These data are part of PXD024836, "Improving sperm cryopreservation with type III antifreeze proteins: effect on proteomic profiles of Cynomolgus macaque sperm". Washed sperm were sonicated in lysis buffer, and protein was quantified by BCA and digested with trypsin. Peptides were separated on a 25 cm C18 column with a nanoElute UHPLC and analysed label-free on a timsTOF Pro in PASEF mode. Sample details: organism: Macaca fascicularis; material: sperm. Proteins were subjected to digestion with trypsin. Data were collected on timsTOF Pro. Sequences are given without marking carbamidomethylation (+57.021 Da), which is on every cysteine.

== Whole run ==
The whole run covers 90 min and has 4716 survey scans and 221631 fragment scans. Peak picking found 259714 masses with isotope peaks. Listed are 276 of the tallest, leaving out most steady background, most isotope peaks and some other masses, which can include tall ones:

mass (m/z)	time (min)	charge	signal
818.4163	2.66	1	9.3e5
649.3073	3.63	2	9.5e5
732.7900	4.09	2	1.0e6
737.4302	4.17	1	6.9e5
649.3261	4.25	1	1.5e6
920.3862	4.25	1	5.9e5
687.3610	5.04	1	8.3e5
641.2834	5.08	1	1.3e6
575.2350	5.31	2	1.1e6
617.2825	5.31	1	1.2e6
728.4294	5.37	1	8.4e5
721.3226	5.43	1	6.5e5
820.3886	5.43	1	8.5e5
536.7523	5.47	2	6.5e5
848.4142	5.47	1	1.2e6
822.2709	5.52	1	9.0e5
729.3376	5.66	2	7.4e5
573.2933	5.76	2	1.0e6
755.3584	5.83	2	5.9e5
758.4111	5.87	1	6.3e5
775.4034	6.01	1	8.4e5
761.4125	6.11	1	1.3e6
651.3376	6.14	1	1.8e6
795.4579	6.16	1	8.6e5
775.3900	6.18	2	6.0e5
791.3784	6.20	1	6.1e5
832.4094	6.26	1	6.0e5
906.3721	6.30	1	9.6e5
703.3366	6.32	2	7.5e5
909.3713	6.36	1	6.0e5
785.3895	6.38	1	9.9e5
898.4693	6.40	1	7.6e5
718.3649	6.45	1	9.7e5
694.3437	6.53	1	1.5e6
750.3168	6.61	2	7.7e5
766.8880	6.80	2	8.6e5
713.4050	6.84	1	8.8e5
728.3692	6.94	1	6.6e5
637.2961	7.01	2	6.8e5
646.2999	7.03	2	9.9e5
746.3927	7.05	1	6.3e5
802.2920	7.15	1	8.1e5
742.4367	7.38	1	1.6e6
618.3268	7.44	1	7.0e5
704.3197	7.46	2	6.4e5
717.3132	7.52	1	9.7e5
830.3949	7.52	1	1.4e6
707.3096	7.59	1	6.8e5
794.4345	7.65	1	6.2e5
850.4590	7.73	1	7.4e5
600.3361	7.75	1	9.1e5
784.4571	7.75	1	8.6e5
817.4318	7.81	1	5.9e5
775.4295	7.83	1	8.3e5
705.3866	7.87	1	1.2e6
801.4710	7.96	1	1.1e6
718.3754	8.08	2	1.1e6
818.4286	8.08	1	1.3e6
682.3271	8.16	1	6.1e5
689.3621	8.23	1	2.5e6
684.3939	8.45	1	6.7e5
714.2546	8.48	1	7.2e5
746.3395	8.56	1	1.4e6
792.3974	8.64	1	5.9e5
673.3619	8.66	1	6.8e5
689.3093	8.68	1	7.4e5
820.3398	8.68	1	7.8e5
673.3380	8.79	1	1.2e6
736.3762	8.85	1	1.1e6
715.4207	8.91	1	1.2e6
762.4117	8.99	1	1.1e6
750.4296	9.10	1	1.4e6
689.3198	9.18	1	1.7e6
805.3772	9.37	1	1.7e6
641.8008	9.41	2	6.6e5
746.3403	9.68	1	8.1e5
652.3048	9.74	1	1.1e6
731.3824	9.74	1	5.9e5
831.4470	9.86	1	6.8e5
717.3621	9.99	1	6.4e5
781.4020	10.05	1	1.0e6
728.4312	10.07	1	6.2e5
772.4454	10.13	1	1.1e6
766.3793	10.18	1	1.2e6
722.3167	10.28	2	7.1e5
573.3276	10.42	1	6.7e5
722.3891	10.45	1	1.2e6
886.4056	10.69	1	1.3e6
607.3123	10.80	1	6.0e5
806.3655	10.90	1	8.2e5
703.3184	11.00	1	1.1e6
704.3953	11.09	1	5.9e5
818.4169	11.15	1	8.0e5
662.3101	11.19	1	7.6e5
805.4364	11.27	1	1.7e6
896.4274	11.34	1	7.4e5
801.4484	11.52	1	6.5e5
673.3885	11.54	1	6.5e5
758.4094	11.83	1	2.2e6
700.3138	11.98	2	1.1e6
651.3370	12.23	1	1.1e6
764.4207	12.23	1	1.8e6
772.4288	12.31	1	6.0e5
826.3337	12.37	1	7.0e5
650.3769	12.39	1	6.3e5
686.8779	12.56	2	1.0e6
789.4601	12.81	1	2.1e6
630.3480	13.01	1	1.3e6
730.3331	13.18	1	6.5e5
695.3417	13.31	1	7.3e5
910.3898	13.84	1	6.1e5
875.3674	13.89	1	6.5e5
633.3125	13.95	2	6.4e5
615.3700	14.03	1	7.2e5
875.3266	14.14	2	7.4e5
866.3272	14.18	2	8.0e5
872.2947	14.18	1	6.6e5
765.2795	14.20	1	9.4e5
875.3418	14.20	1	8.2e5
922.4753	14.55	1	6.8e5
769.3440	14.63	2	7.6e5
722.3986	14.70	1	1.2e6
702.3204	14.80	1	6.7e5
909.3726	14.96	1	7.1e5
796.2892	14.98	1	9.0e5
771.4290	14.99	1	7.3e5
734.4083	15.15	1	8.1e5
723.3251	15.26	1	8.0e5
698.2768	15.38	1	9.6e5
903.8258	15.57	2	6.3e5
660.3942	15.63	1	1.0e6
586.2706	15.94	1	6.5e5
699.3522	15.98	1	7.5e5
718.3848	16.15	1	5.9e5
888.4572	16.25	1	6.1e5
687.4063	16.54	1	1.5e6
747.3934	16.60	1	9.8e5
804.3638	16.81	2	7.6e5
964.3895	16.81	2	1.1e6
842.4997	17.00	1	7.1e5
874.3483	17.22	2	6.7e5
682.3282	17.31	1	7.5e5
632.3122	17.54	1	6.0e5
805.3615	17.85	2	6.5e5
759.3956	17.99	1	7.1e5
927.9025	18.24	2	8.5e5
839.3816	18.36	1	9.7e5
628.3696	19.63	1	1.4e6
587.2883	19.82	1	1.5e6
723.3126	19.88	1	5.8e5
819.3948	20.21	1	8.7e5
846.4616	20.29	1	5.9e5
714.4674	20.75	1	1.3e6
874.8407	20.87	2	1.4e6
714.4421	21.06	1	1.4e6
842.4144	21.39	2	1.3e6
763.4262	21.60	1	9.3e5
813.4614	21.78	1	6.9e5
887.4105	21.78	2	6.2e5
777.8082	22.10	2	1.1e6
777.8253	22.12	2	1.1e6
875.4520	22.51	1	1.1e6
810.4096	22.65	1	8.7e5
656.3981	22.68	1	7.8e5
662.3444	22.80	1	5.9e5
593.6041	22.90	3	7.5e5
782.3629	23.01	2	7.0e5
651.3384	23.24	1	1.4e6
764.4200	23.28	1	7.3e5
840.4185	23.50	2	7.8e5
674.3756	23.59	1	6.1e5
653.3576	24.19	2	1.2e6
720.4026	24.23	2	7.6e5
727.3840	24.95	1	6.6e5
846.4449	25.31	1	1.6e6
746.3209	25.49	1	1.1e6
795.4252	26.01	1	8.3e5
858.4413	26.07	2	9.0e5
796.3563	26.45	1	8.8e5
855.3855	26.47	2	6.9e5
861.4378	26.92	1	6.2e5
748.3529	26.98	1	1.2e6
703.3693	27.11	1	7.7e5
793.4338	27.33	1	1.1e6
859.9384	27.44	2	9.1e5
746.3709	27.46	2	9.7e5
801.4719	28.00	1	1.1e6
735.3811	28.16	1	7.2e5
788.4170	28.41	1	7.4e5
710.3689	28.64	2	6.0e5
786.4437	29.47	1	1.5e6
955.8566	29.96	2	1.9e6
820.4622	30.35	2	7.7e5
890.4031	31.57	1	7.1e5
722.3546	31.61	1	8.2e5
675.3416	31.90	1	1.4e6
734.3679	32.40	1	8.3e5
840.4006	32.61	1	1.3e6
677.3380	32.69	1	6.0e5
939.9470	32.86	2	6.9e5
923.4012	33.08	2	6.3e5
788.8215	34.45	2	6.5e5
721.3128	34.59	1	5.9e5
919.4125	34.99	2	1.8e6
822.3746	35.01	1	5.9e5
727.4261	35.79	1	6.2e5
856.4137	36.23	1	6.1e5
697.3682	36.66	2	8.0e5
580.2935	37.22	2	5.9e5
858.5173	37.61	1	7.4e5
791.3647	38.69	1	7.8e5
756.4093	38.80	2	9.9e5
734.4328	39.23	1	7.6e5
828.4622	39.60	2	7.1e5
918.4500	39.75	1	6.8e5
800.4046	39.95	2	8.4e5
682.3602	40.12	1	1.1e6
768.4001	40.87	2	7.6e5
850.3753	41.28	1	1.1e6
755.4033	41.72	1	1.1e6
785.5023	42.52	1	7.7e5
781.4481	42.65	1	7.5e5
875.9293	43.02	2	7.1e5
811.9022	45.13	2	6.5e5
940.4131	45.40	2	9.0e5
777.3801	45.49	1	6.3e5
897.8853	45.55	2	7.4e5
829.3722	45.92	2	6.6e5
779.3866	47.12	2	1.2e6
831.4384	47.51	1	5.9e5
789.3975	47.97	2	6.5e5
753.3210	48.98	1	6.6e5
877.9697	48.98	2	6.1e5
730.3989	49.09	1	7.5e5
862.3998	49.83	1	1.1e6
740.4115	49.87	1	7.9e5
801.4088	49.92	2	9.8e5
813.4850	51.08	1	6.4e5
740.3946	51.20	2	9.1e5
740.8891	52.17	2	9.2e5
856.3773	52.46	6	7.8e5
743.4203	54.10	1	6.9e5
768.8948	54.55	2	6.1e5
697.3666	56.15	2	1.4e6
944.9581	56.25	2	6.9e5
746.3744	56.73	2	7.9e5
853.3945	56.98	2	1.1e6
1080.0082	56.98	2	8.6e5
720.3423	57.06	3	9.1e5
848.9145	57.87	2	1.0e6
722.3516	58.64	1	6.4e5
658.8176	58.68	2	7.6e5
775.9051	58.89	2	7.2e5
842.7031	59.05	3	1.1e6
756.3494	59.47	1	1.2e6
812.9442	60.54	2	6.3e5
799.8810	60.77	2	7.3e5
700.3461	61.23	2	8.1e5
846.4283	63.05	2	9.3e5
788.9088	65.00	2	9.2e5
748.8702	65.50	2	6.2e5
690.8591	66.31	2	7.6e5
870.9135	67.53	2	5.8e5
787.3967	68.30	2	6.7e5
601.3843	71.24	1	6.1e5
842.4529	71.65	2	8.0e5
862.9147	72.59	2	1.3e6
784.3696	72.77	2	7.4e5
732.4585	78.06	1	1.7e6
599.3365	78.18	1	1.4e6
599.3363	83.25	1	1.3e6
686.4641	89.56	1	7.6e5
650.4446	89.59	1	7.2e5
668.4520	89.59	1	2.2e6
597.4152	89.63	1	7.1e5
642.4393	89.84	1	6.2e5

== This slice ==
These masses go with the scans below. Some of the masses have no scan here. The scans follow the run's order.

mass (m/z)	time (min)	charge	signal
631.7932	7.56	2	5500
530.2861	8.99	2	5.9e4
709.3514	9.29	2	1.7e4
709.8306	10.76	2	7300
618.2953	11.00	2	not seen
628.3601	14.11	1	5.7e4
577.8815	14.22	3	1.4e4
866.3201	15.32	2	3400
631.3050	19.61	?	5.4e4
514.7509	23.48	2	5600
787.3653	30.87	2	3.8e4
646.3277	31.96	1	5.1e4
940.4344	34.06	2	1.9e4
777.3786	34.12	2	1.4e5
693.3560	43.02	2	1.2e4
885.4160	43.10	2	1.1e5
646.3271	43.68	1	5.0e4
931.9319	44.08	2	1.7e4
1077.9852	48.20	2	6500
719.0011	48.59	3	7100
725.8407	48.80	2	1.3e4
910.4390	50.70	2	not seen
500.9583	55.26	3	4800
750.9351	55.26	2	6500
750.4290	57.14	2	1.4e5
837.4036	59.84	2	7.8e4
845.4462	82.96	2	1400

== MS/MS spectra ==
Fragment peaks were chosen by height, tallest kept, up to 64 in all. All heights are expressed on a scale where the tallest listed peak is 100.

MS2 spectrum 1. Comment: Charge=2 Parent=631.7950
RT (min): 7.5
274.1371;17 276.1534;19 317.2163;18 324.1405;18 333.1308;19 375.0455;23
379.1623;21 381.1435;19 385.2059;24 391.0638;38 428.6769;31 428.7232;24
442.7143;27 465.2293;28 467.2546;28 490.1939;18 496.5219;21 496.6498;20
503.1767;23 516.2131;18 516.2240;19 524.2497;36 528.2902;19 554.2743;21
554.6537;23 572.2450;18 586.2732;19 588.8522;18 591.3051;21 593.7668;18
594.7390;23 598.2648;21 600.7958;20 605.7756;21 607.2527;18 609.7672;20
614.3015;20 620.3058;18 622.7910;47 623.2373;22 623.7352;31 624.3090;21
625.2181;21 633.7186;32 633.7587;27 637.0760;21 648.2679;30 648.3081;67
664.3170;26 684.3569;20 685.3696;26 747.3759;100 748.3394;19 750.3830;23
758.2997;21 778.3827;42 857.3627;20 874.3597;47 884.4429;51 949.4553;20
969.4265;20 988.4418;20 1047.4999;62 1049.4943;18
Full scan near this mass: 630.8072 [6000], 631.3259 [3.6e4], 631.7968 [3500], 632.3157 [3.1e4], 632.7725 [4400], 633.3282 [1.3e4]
Peak assignments:
* 747.3759 = y7
* 648.3081 = y6
* 1047.4999 = y9
* 884.4429 = y8
* 622.7910 = prec-H2O(2+)
* 874.3597 = b8
* 524.2497 = y9(2+)
* 428.6769 = b8-H2O(2+)
* 442.7143 = y8(2+)
* 379.1623 = b3
* 598.2648 = b5-NH3
* 969.4265 = b9-H2O
* 276.1534 = y2
* 516.2240 = b4
Candidate: SQYHVDGSLEK, 0.99

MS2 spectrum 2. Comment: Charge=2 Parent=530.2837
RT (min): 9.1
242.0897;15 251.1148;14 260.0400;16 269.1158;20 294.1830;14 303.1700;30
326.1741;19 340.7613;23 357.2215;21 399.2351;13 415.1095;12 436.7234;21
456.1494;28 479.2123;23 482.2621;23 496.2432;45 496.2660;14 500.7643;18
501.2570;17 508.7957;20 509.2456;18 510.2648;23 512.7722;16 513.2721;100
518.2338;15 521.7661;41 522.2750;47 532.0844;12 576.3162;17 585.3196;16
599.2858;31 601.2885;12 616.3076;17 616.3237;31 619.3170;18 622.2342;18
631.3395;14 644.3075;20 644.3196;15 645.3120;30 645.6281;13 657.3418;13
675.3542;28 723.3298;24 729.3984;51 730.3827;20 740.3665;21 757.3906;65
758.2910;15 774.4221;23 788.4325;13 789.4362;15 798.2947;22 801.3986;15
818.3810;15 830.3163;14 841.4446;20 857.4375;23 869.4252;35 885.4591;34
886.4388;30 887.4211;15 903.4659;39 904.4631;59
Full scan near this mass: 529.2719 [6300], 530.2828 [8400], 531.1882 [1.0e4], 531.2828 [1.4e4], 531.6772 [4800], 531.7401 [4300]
Peak assignments:
* 513.2721 = b4
* 757.3906 = b6
* 729.3984 = a6
* 496.2432 = b4-NH3
* 521.7661 = prec-NH3(2+)
* 903.4659 = y7
* 885.4591 = b7
* 303.1700 = y2
* 886.4388 = y7-NH3
* 675.3542 = y5
* 740.3665 = b6-NH3
* 357.2215 = a3
* 644.3196 = b5
* 399.2351 = y3-NH3
* 788.4325 = y6
Candidate: RDLQMLQR, 0.99

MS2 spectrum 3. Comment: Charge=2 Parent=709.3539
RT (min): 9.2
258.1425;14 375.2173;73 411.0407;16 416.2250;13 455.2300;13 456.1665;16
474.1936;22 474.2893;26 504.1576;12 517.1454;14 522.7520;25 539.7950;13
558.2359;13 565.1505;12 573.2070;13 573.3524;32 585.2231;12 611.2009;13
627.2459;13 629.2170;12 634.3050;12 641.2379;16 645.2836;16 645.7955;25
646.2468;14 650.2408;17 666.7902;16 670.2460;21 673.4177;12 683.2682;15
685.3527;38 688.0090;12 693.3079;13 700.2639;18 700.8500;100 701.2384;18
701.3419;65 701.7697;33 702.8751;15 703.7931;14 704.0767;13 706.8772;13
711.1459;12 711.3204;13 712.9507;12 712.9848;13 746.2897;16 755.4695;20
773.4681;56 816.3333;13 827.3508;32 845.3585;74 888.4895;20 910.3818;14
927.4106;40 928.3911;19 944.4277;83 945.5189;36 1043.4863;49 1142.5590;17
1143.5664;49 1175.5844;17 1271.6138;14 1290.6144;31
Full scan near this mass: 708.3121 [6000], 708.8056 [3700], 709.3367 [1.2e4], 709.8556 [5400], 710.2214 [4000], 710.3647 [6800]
Peak assignments:
* 700.8500 = prec-NH3(2+)
* 944.4277 = b9
* 845.3585 = b8
* 375.2173 = y3
* 773.4681 = y7
* 1043.4863 = b10
* 927.4106 = b9-NH3
* 945.5189 = y9
* 827.3508 = b8-H2O
* 573.3524 = y5
* 474.2893 = y4
* 755.4695 = y7-H2O
* 888.4895 = y8
* 1175.5844 = y11
* 1142.5590 = b11
* 746.2897 = b7
* 456.1665 = b4-NH3
* 258.1425 = y2-H2O
* 1271.6138 = b12
* 627.2459 = b6-H2O
Candidate: KNDDGDTVVVVEK, 0.99

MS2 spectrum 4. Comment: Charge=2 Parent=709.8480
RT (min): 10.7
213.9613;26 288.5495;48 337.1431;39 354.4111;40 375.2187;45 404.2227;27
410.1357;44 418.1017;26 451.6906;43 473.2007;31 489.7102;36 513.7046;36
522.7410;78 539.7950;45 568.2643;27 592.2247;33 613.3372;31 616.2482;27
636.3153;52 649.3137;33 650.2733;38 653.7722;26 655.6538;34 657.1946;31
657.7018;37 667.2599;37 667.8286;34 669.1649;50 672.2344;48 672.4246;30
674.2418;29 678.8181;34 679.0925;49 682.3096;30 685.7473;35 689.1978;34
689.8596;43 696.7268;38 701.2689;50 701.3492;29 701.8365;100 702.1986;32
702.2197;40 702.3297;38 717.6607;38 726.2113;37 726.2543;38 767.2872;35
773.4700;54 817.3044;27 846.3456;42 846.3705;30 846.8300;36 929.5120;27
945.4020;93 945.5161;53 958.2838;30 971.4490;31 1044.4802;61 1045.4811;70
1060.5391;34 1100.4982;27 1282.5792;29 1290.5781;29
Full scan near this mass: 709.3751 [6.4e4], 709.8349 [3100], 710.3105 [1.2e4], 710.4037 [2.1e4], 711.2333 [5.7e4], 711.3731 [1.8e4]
Relative to scan 3, this peptide measures about 0.99 Da heavier. Recurring here: that scan's y3, y7 and y9. Shifted by that mass: scan 3's b8 to 846.3456, b9 to 945.4020, b10 to 1044.4802.
Peak assignments:
* 945.4020 = b9
* 522.7410 = b10(2+)
* 1045.4811 = b10 iso1
* 1044.4802 = b10
* 773.4700 = y7
* 945.5161 = y9
* 375.2187 = y3
* 846.3456 = b8
* 1060.5391 = y10
* 473.2007 = b9(2+)
* 672.4246 = y6
* 1290.5781 = y12
Candidate: KN(+0.98)DDGDTVVVVEK, 0.98

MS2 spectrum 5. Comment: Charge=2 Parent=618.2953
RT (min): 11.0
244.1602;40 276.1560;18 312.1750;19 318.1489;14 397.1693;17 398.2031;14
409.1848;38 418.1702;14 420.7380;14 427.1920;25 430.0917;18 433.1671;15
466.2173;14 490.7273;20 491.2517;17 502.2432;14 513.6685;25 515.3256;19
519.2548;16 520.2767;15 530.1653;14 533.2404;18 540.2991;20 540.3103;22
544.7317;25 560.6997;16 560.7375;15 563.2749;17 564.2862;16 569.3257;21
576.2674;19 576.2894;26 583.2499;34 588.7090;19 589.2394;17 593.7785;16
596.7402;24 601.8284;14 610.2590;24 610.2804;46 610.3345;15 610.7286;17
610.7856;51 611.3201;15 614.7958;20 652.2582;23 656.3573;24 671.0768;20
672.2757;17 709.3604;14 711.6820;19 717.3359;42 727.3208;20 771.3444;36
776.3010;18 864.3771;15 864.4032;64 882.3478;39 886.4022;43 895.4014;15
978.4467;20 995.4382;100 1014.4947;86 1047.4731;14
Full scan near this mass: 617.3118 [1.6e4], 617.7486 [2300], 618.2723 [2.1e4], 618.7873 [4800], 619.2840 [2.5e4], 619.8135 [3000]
Peak assignments:
* 864.4032 = y6
* 717.3359 = y5
* 978.4467 = y7
* 312.1750 = y2
* 533.2404 = y8(2+)
* 519.2548 = b5
* 1047.4731 = y8-H2O
Candidate: GLSNFYQNHR, 0.80 / another sequence or form, 0.20

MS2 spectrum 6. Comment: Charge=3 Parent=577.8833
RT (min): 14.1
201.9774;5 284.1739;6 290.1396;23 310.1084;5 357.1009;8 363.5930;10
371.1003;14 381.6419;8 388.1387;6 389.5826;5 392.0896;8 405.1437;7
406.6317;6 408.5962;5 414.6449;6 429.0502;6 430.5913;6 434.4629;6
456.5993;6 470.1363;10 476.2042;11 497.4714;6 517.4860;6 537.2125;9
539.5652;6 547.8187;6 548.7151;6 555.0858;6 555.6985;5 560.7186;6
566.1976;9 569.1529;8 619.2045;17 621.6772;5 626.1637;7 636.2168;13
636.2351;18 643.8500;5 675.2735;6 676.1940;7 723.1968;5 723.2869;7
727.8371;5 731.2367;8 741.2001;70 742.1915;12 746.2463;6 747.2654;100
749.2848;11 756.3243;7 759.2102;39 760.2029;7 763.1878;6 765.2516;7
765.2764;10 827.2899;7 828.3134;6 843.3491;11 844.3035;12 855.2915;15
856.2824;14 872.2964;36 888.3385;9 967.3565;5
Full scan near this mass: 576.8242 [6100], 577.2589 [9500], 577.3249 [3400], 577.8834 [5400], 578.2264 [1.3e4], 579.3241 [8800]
Peak assignments:
* 747.2654 = y6
* 741.2001 = b6-H2O
* 759.2102 = b6
* 872.2964 = b7
* 290.1396 = y2
* 636.2351 = y5
* 619.2045 = y5-NH3
* 371.1003 = b6-H2O(2+)
* 844.3035 = a7
* 476.2042 = y4
* 569.1529 = b4-H2O
* 548.7151 = b9(2+)
* 388.1387 = y3-NH3
* 967.3565 = b8-H2O
* 310.1084 = y5-NH3(2+)
Candidate: ECCHGDLLE(-18.01)CADDR, 0.40 / another sequence or form, 0.60

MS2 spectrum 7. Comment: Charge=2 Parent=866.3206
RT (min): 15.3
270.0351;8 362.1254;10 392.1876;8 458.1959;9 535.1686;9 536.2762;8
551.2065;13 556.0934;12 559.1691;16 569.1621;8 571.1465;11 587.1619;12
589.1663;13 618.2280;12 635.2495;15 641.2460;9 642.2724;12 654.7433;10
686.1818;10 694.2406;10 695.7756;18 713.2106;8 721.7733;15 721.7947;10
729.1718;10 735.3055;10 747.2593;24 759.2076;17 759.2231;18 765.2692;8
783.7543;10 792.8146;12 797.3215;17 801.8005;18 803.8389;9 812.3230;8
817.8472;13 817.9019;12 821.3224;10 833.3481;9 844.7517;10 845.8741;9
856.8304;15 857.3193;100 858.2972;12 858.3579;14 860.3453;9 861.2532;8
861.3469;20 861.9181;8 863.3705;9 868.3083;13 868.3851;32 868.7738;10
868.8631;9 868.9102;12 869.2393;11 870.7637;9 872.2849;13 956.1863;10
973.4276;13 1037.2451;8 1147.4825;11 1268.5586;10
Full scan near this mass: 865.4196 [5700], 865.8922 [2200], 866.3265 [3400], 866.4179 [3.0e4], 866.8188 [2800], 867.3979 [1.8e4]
Peak assignments:
* 857.3193 = prec-H2O(2+)
* 747.2593 = y6
* 759.2231 = b6
* 801.8005 = y13(2+)
* 559.1691 = a4
* 721.7733 = b12(2+)
* 973.4276 = y8
* 872.2849 = b7
* 587.1619 = b4
* 618.2280 = y5
* 792.8146 = y13-H2O(2+)
* 721.7947 = y12(2+)
* 458.1959 = y4
* 860.3453 = y7
* 569.1621 = b4-H2O
Candidate: ECCHGDLLECAD(-18.01)DR, 0.45 / ECCHGDLLECADD(-18.01)R, 0.45 / another sequence or form, 0.10
The fragments leave the site open.

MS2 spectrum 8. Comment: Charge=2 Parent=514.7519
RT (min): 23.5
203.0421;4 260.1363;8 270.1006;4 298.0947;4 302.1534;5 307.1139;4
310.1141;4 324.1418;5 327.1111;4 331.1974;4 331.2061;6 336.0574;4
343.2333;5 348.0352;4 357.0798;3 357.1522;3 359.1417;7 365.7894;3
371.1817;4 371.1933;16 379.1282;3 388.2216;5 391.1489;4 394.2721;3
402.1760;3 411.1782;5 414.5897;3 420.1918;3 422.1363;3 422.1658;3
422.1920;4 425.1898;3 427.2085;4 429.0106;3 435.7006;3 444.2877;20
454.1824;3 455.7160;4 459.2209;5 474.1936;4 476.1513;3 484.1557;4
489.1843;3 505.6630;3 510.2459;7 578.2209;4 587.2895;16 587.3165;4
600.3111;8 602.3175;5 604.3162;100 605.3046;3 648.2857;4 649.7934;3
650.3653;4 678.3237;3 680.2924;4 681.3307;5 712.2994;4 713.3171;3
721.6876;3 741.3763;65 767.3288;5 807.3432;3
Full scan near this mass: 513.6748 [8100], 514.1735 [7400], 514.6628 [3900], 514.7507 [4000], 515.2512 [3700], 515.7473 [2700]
Peak assignments:
* 604.3162 = y5
* 741.3763 = y6
* 444.2877 = y4
* 371.1933 = y6(2+)
* 587.2895 = y5-NH3
* 260.1363 = a2
* 510.2459 = int. HCIV
* 331.2061 = y3
* 411.1782 = int. HCI
* 324.1418 = int. WH
* 455.7160 = y7-NH3(2+)
* 298.0947 = int. HC
* 270.1006 = int. HC-CO
* 680.2924 = b5-H2O
* 425.1898 = b3
Candidate: TWHCIVGR, 0.95

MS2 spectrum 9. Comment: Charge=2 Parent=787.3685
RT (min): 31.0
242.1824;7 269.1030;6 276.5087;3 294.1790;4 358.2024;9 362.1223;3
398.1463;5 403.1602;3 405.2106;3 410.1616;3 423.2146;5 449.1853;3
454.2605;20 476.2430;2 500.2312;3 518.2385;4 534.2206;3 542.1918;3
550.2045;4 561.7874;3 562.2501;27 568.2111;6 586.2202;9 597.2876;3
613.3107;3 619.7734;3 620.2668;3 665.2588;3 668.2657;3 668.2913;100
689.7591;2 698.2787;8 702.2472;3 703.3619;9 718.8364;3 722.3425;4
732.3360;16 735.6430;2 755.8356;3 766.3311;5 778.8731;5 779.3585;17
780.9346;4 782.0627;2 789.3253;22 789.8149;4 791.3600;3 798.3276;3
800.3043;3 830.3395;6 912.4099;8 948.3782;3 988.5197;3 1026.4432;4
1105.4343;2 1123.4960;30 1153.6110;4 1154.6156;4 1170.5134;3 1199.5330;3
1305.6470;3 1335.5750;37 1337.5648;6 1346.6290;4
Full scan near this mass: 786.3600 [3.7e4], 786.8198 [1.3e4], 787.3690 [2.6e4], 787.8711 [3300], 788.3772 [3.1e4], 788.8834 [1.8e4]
Peak assignments:
* 454.2605 = y4-NH3
* 358.2024 = y3
* 586.2202 = b5
* 568.2111 = b5-H2O
* 269.1030 = b2
* 830.3395 = b7
* 398.1463 = b3
* 718.8364 = y12(2+)
* 988.5197 = y8
* 1305.6470 = y11
* 665.2588 = b6-H2O
Candidate: HMESTPFWSIKPN, 0.99

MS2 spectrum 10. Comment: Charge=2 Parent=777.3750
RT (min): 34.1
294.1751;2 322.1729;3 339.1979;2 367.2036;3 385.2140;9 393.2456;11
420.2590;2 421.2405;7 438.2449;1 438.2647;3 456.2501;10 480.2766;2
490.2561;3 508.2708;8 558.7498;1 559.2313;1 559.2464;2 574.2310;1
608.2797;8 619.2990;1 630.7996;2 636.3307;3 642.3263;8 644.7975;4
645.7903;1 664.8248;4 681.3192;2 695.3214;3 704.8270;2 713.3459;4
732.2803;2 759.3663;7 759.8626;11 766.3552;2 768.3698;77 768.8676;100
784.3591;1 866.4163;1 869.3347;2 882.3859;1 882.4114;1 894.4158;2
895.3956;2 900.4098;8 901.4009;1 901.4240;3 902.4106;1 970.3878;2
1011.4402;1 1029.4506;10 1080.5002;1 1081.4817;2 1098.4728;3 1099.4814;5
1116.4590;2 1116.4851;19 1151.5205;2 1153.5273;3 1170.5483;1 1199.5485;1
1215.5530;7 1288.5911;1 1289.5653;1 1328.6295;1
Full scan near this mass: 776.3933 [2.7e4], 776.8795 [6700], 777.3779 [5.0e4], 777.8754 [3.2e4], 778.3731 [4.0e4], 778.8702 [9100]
Peak assignments:
* 768.8676 = prec-NH3(2+)
* 768.3698 = prec-H2O(2+)
* 1116.4851 = y9
* 456.2501 = y4
* 1029.4506 = y8
* 385.2140 = y3
* 642.3263 = y5
* 608.2797 = y10(2+)
* 508.2708 = b5-NH3
* 900.4098 = y7
* 421.2405 = b4-NH3
* 1215.5530 = y10
* 713.3459 = y12(2+)
* 664.8248 = y11(2+)
* 644.7975 = b11-H2O(2+)
* 322.1729 = b3-NH3
* 367.2036 = y3-H2O
* 438.2647 = b4
* 695.3214 = b12-H2O(2+)
* 636.3307 = b6-H2O
* 1098.4728 = y9-H2O
* 1081.4817 = b9-NH3
* 1151.5205 = b10-H2O
* 420.2590 = b4-H2O
* 766.3552 = b7-NH3
* 339.1979 = b3
* 894.4158 = b8-H2O
* 895.3956 = b8-NH3
* 704.8270 = y12-NH3(2+)
* 1328.6295 = y11
* 1288.5911 = b11-H2O
* 1289.5653 = b11-NH3
* 438.2449 = y4-H2O
* 558.7498 = y9(2+)
* 1011.4402 = y8-H2O
Candidate: QPIVSEEEWAHTK, 0.99

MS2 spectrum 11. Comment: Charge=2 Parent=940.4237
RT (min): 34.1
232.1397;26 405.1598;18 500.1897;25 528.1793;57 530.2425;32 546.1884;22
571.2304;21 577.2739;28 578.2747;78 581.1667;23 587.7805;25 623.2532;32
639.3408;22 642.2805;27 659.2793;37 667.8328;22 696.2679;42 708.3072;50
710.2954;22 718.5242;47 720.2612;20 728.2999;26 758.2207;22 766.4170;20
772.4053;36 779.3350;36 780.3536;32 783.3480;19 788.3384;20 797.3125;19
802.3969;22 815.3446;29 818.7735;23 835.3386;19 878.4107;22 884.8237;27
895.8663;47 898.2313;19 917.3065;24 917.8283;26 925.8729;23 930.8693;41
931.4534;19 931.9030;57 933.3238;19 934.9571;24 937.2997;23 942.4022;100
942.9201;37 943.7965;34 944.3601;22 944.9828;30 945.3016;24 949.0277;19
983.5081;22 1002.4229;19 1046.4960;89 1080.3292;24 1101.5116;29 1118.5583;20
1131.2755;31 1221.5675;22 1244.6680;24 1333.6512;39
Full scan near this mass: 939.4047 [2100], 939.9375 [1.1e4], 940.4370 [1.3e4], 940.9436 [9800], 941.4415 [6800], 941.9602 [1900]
Peak assignments:
* 1046.4960 = y10
* 578.2747 = y5 iso1
* 528.1793 = b5-H2O
* 708.3072 = y6
* 1333.6512 = y13
* 659.2793 = b6
* 779.3350 = y7
* 577.2739 = y5
* 728.2999 = b7-H2O
* 232.1397 = y2
* 546.1884 = b5
* 878.4107 = y8
Candidate: EEDATLSSPAVAMPTM(+15.99)GR isolated at M+1, 0.85 / another sequence or form, 0.15

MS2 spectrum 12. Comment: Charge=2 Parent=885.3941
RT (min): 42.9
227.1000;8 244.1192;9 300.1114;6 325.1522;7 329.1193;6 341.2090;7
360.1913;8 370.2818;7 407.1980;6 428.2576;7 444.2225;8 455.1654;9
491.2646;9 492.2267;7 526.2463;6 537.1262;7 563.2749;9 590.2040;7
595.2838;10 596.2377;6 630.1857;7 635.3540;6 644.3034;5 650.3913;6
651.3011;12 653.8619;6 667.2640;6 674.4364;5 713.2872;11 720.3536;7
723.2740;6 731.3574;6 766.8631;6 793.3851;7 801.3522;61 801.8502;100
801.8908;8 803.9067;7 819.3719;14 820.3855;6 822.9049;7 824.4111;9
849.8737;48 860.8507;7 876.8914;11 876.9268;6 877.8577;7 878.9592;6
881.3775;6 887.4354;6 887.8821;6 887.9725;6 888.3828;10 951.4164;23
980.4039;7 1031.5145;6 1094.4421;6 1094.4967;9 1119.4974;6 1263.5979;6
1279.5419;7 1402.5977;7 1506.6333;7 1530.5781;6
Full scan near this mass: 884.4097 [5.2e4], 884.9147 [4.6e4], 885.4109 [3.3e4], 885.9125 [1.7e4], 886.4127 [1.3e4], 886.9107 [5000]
Peak assignments:
* 801.8502 = y14(2+) iso1
* 801.3522 = y14(2+)
* 849.8737 = y15(2+)
* 951.4164 = b9
* 819.3719 = y7
* 651.3011 = y5
* 876.8914 = prec-NH3(2+)
* 491.2646 = y4
* 563.2749 = b6
* 1279.5419 = b12
* 1119.4974 = b11
* 526.2463 = int. PEALD
* 1094.4421 = y9
Candidate: APPPEALDCPACCLAK, 0.65 / another sequence or form, 0.35

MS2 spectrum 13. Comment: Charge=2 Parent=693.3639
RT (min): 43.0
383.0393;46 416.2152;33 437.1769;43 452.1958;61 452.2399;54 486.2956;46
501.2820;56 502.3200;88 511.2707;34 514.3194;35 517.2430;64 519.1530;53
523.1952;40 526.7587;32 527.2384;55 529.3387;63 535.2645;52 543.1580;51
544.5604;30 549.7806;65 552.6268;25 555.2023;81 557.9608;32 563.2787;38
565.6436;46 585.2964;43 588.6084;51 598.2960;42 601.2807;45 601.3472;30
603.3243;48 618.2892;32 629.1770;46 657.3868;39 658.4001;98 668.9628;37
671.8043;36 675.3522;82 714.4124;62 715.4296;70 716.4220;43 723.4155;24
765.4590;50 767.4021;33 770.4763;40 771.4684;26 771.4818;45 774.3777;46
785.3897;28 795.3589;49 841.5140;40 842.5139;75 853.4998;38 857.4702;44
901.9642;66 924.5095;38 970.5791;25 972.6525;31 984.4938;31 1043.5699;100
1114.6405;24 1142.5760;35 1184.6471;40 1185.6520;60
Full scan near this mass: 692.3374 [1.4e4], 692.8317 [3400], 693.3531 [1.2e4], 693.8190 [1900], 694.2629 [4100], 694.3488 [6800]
Peak assignments:
* 1043.5699 = y9
* 714.4124 = y6
* 1185.6520 = y11
* 924.5095 = y8-H2O
* 767.4021 = b8-H2O
* 984.4938 = b10
* 601.3472 = y5
* 785.3897 = b8
* 1114.6405 = y10
Candidate: EAAATDLLQAVQR, 0.55 / another sequence or form, 0.45

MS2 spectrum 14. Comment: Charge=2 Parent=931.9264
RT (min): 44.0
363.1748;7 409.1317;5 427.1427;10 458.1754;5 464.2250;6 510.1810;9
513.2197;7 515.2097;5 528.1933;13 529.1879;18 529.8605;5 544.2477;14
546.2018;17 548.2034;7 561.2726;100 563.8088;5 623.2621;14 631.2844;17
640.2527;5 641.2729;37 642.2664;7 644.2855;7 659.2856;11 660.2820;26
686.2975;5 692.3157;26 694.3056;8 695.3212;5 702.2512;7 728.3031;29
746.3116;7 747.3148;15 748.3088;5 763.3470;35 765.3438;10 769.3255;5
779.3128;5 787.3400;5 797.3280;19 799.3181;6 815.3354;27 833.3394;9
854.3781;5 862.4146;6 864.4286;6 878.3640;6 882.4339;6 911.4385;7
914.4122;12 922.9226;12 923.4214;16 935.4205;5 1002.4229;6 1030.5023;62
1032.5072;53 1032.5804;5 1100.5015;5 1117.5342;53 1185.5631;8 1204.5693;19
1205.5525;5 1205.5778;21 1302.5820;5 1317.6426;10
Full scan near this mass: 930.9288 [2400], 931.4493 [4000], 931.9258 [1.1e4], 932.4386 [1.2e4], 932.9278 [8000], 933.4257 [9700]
Peak assignments:
* 561.2726 = y5
* 1030.5023 = y10
* 1117.5342 = y11
* 641.2729 = b6-H2O
* 763.3470 = y7
* 728.3031 = b7-H2O
* 815.3354 = b8-H2O
* 692.3157 = y6
* 1205.5778 = y12 iso1
* 1204.5693 = y12
* 631.2844 = a6
* 546.2018 = b5
* 923.4214 = prec-NH3(2+)
* 544.2477 = y5-NH3
* 528.1933 = b5-H2O
* 922.9226 = prec-H2O(2+)
* 659.2856 = b6
* 427.1427 = b4-H2O
* 1317.6426 = y13
* 833.3394 = b8
* 746.3116 = b7
* 363.1748 = y3
* 862.4146 = y8
* 464.2250 = y4
* 1302.5820 = b13
* 1100.5015 = b11
Candidate: EEDATLSSPAVAMPTMGR, 0.99

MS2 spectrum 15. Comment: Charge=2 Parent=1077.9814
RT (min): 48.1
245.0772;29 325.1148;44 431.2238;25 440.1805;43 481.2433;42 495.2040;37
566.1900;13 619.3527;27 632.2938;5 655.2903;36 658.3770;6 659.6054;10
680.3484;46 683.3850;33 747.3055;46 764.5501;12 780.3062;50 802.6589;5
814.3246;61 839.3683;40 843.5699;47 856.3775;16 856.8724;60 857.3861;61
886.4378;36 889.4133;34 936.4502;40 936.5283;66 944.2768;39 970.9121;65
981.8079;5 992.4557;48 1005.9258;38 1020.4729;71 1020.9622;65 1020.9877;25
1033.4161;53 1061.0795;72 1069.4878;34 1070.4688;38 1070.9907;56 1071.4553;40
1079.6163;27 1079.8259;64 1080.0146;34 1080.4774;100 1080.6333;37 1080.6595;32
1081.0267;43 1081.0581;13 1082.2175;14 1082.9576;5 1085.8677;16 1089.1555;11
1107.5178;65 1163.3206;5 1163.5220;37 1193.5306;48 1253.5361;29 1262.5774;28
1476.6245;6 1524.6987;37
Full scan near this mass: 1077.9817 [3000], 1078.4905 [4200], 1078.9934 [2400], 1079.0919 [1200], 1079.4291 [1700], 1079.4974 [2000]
Peak assignments:
* 1020.4729 = y19(2+)
* 856.8724 = y16(2+)
* 992.4557 = b9
* 680.3484 = y6
* 1524.6987 = y14
* 1163.5220 = y11
* 886.4378 = y8-H2O
* 1069.4878 = prec-NH3(2+)
* 245.0772 = b2
* 1262.5774 = y12
Candidate: DEVVSTDFVGDSHSSIFDAK, 0.45 / another sequence or form, 0.55

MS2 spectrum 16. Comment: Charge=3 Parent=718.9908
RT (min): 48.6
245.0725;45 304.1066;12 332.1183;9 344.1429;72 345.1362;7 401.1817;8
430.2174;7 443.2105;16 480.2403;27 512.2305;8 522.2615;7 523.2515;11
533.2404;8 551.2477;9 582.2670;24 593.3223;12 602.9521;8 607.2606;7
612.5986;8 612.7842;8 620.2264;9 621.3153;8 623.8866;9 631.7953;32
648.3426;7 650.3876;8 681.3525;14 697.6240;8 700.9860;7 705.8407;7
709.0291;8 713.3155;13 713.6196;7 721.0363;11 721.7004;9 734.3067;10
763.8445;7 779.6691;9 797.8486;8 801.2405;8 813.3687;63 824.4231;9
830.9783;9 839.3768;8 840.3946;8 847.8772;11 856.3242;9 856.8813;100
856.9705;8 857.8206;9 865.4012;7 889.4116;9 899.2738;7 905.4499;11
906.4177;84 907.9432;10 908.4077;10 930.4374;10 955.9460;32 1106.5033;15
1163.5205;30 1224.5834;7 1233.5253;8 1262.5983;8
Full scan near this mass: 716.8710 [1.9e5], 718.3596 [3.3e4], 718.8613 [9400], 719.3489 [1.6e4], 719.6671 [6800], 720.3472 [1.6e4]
Peak assignments:
* 856.8813 = y16(2+)
* 906.4177 = y17(2+)
* 344.1429 = b3
* 813.3687 = y15(2+)
* 245.0725 = b2
* 955.9460 = y18(2+)
* 631.7953 = y12(2+)
* 1163.5205 = y11
* 480.2403 = y4
* 582.2670 = y11(2+)
* 443.2105 = b4
* 1106.5033 = y10
* 713.3155 = prec-NH3(3+)
* 593.3223 = y5
* 847.8772 = y16-H2O(2+)
* 1233.5253 = b12-H2O
* 512.2305 = b5-H2O
* 1262.5983 = y12
Candidate: DEVVSTDFVGDSHSSIFDAK, 0.90

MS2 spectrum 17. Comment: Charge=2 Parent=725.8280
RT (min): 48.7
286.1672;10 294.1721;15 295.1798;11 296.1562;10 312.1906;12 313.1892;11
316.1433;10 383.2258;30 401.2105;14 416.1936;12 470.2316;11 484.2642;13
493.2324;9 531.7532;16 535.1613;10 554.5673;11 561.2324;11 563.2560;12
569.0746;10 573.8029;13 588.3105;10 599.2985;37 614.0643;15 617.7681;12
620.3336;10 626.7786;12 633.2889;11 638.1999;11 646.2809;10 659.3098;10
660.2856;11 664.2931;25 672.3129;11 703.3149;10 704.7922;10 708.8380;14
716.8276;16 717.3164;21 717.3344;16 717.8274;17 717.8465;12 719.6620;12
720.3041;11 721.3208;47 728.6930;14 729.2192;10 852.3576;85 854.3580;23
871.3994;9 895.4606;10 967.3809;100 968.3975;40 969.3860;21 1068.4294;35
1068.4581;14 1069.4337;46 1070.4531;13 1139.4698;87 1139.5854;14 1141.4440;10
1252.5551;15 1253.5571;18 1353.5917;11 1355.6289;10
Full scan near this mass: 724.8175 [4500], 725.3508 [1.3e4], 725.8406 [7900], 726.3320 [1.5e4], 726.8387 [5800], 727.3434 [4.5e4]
Peak assignments:
* 967.3809 = y8
* 1139.4698 = y10
* 852.3576 = y7
* 721.3208 = y6
* 1069.4337 = y9 iso1
* 599.2985 = b6
* 1068.4294 = y9
* 383.2258 = b4
* 664.2931 = y5
* 717.3164 = prec-NH3(2+)
* 1253.5571 = y11 iso1
* 717.3344 = prec-H2O(2+) iso1
* 716.8276 = prec-H2O(2+)
* 1252.5551 = y11
* 484.2642 = b5
* 617.7681 = y11-H2O(2+)
* 312.1906 = b3
* 563.2560 = y4
* 626.7786 = y11(2+)
* 1353.5917 = y12
* 561.2324 = y10-H2O(2+)
* 703.3149 = y6-H2O
* 646.2809 = y5-H2O
Candidate: PTLATDMGTMQER, 0.99

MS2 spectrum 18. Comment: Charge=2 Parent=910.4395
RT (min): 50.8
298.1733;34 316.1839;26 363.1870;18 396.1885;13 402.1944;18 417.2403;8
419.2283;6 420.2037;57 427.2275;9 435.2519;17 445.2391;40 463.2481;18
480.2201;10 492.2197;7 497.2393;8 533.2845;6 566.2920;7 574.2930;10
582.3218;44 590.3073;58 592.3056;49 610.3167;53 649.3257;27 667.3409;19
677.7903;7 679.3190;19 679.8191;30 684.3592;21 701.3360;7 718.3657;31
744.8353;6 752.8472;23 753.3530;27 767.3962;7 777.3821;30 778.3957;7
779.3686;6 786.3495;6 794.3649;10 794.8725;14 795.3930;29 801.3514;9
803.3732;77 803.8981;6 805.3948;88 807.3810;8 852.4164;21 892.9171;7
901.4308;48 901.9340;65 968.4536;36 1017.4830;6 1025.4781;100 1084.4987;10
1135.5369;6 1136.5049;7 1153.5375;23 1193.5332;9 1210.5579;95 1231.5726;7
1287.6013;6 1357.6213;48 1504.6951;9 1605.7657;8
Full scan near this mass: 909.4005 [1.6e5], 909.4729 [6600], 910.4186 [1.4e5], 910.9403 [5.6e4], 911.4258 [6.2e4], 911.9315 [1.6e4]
Peak assignments:
* 1025.4781 = y10
* 1210.5579 = y12
* 805.3948 = y8
* 803.3732 = y15(2+)
* 901.9340 = prec-NH3(2+)
* 590.3073 = y6
* 420.2037 = y4
* 610.3167 = b5
* 592.3056 = b5-H2O
* 901.4308 = prec-H2O(2+)
* 1357.6213 = y13
* 582.3218 = a5
* 445.2391 = b4-H2O
* 968.4536 = y9
* 298.1733 = b3-H2O
* 718.3657 = y7
* 777.3821 = b7-H2O
* 679.8191 = y13(2+) iso1
* 795.3930 = b7
* 753.3530 = y14(2+) iso1
* 649.3257 = b6-H2O
* 316.1839 = b3
* 752.8472 = y14(2+)
* 1153.5375 = y11
* 852.4164 = b8
* 667.3409 = b6
* 679.3190 = y13(2+)
* 463.2481 = b4
* 402.1944 = y4-H2O
* 363.1870 = y3
* 794.8725 = y15-NH3(2+)
* 396.1885 = int. TFF
* 794.3649 = y15-H2O(2+)
* 480.2201 = int. FFGQ
* 1084.4987 = b10-H2O
* 1504.6951 = y14
* 1193.5332 = y12-NH3
* 701.3360 = y7-NH3
* 1136.5049 = y11-NH3
* 767.3962 = a7
* 1135.5369 = y11-H2O
* 533.2845 = y5
* 1287.6013 = b12
Candidate: TLTFFGQGYSQGLGTDK, 0.99

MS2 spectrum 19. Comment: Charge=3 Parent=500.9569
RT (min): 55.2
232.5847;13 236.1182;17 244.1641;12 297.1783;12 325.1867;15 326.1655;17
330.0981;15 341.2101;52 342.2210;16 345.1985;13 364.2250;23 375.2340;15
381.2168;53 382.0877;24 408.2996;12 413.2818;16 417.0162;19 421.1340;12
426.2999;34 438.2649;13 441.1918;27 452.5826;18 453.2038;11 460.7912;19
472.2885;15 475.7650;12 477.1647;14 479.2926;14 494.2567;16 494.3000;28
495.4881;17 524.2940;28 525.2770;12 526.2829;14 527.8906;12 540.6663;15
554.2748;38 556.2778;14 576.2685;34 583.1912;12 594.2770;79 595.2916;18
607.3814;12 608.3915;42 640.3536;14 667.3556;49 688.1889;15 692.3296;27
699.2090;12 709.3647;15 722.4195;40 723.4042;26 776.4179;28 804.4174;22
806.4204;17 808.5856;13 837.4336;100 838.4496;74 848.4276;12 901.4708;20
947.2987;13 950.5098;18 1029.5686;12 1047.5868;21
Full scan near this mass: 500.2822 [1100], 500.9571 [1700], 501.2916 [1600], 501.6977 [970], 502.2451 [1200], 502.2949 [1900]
Peak assignments:
* 837.4336 = y7
* 381.2168 = y3
* 341.2101 = b3
* 722.4195 = y6
* 494.3000 = y4
* 524.2940 = y9(2+)
* 1047.5868 = y9
* 950.5098 = y8
* 475.7650 = y8(2+)
* 244.1641 = y2
* 1029.5686 = y9-H2O
* 607.3814 = y5
Candidate: LLNIPIN(+0.98)DIIHPK, 0.98

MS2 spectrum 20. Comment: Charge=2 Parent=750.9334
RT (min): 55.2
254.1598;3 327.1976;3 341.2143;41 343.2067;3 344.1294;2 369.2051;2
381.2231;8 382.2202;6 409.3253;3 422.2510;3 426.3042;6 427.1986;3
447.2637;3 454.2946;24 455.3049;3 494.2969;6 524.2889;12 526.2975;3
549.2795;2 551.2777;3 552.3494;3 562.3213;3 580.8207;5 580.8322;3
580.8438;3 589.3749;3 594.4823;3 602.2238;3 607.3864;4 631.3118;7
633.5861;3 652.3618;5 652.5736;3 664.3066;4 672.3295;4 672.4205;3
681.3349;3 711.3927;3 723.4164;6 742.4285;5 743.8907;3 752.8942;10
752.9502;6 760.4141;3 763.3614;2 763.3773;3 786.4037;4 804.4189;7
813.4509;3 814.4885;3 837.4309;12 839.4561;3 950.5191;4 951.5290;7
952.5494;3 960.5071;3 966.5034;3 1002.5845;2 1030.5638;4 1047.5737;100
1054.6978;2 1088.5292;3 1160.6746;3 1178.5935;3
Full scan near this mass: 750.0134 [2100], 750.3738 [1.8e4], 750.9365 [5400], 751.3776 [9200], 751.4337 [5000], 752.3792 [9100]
The same neutral mass as scan 19, in a different charge state and at about the same time. The peaks in common include that scan's b3, y3, y4, y5, y7, y8, y9 and y9(2+).
Peak assignments:
* 1047.5737 = y9
* 341.2143 = b3
* 454.2946 = b4
* 524.2889 = y9(2+)
* 837.4309 = y7
* 381.2231 = y3
* 494.2969 = y4
* 426.3042 = a4
* 742.4285 = prec-NH3(2+)
* 950.5191 = y8
* 607.3864 = y5
* 580.8322 = y10(2+)
Candidate: LLNIPIN(+0.98)DIIHPK, 0.95

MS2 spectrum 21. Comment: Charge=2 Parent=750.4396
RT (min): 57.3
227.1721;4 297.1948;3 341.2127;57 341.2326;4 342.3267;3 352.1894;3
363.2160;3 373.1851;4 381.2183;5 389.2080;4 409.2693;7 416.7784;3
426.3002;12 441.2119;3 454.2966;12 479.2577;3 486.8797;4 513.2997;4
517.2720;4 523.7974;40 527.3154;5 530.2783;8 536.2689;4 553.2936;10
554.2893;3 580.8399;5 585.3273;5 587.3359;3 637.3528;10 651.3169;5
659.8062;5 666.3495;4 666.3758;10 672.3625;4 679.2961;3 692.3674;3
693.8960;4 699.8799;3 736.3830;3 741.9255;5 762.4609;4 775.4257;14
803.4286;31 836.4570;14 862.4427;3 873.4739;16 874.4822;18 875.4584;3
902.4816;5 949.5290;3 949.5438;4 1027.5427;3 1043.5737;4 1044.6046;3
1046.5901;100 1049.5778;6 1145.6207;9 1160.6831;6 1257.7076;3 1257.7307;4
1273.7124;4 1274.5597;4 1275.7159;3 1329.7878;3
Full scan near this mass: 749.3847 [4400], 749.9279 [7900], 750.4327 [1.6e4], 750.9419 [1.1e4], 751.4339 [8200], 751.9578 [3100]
Relative to scan 19, this peptide measures about 0.98 Da lighter. The peaks in common include that scan's b3 and y3. Shifted by that mass, divided by the ion's charge: scan 19's y7 to 836.4570, y8 to 949.5438, y9 to 1046.5901, y9(2+) to 523.7974.
Peak assignments:
* 1046.5901 = y9
* 341.2127 = b3
* 523.7974 = y9(2+)
* 836.4570 = y7
* 426.3002 = a4
* 454.2966 = b4
* 666.3758 = int. PINDII
* 637.3528 = y11(2+)
* 553.2936 = int. PINDI
* 381.2183 = y3
* 741.9255 = prec-NH3(2+)
* 693.8960 = y12(2+)
* 227.1721 = b2
* 949.5438 = y8
* 1273.7124 = y11
* 479.2577 = int. DIIH
Candidate: LLNIPINDIIHPK, 0.99

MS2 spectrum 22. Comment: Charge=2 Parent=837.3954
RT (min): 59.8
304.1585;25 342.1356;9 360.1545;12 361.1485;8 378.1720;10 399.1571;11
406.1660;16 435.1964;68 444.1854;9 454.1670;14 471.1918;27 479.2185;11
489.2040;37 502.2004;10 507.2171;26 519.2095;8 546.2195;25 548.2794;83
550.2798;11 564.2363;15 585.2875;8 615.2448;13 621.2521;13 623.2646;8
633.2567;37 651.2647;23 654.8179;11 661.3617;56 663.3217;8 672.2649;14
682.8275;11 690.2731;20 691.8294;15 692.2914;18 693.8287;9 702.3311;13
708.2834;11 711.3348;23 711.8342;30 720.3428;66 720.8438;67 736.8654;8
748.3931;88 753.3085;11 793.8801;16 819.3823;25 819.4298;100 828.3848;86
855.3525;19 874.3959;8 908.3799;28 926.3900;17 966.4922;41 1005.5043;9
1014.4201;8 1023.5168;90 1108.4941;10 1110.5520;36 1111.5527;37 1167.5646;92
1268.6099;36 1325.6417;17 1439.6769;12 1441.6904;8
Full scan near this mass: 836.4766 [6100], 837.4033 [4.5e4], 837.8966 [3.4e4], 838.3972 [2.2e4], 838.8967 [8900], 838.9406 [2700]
Peak assignments:
* 1023.5168 = y8
* 828.3848 = prec-H2O(2+)
* 548.2794 = y4
* 633.2567 = b5-H2O
* 1111.5527 = y9 iso1
* 1110.5520 = y9
* 304.1585 = y2
* 546.2195 = b4-H2O
* 651.2647 = b5
* 564.2363 = b4
* 682.8275 = y11-NH3(2+)
* 1108.4941 = b9-H2O
* 1005.5043 = y8-H2O
Candidate: YERDSNFLTMLER, 0.90

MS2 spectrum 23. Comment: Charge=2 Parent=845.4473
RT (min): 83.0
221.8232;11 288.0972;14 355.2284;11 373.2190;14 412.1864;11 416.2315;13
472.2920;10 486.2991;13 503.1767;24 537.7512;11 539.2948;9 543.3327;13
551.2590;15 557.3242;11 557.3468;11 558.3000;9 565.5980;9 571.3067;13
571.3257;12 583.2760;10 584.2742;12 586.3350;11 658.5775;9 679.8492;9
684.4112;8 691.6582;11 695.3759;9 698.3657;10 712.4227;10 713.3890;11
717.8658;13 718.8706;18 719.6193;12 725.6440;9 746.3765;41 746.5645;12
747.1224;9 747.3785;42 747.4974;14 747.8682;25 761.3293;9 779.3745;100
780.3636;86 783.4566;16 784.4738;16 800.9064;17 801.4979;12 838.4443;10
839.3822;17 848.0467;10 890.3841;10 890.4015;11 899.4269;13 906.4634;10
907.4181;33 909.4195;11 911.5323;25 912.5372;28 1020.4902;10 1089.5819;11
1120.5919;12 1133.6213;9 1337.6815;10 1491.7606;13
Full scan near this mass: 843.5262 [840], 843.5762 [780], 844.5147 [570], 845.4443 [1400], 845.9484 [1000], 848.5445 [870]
Peak assignments:
* 779.3745 = y7
* 746.3765 = y14(2+)
* 907.4181 = y8
* 912.5372 = b9 iso1
* 911.5323 = b9
* 783.4566 = b8
* 1491.7606 = y14
* 717.8658 = y13(2+)
* 890.4015 = y8-NH3
* 1337.6815 = y12
* 558.3000 = y10-H2O(2+)
* 1133.6213 = y10
* 539.2948 = b6-H2O
Candidate: VVGPFGLLQPFADAMK, 0.80 / another sequence or form, 0.20

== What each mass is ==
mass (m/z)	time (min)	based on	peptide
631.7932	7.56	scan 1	SQYHVDGSLEK
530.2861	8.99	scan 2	RDLQMLQR
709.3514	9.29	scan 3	KNDDGDTVVVVEK
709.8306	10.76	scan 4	KN(+0.98)DDGDTVVVVEK
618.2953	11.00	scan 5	GLSNFYQNHR (uncertain)
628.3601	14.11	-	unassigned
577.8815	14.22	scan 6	ECCHGDLLE(-18.01)CADDR (only a guess)
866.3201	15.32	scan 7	ECCHGDLLECAD(-18.01)DR (site uncertain)
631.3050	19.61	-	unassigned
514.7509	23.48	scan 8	TWHCIVGR
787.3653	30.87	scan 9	HMESTPFWSIKPN
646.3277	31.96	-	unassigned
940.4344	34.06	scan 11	EEDATLSSPAVAMPTM(+15.99)GR isolated at M+1
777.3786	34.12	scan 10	QPIVSEEEWAHTK
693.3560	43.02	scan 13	EAAATDLLQAVQR (uncertain)
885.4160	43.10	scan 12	APPPEALDCPACCLAK (uncertain)
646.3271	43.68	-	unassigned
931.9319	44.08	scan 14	EEDATLSSPAVAMPTMGR
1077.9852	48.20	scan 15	DEVVSTDFVGDSHSSIFDAK (only a guess)
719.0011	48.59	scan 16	DEVVSTDFVGDSHSSIFDAK
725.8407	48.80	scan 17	PTLATDMGTMQER
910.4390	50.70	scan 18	TLTFFGQGYSQGLGTDK
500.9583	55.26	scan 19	LLNIPIN(+0.98)DIIHPK
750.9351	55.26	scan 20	LLNIPIN(+0.98)DIIHPK
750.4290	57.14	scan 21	LLNIPINDIIHPK
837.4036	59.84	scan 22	YERDSNFLTMLER
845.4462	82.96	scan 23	VVGPFGLLQPFADAMK (uncertain)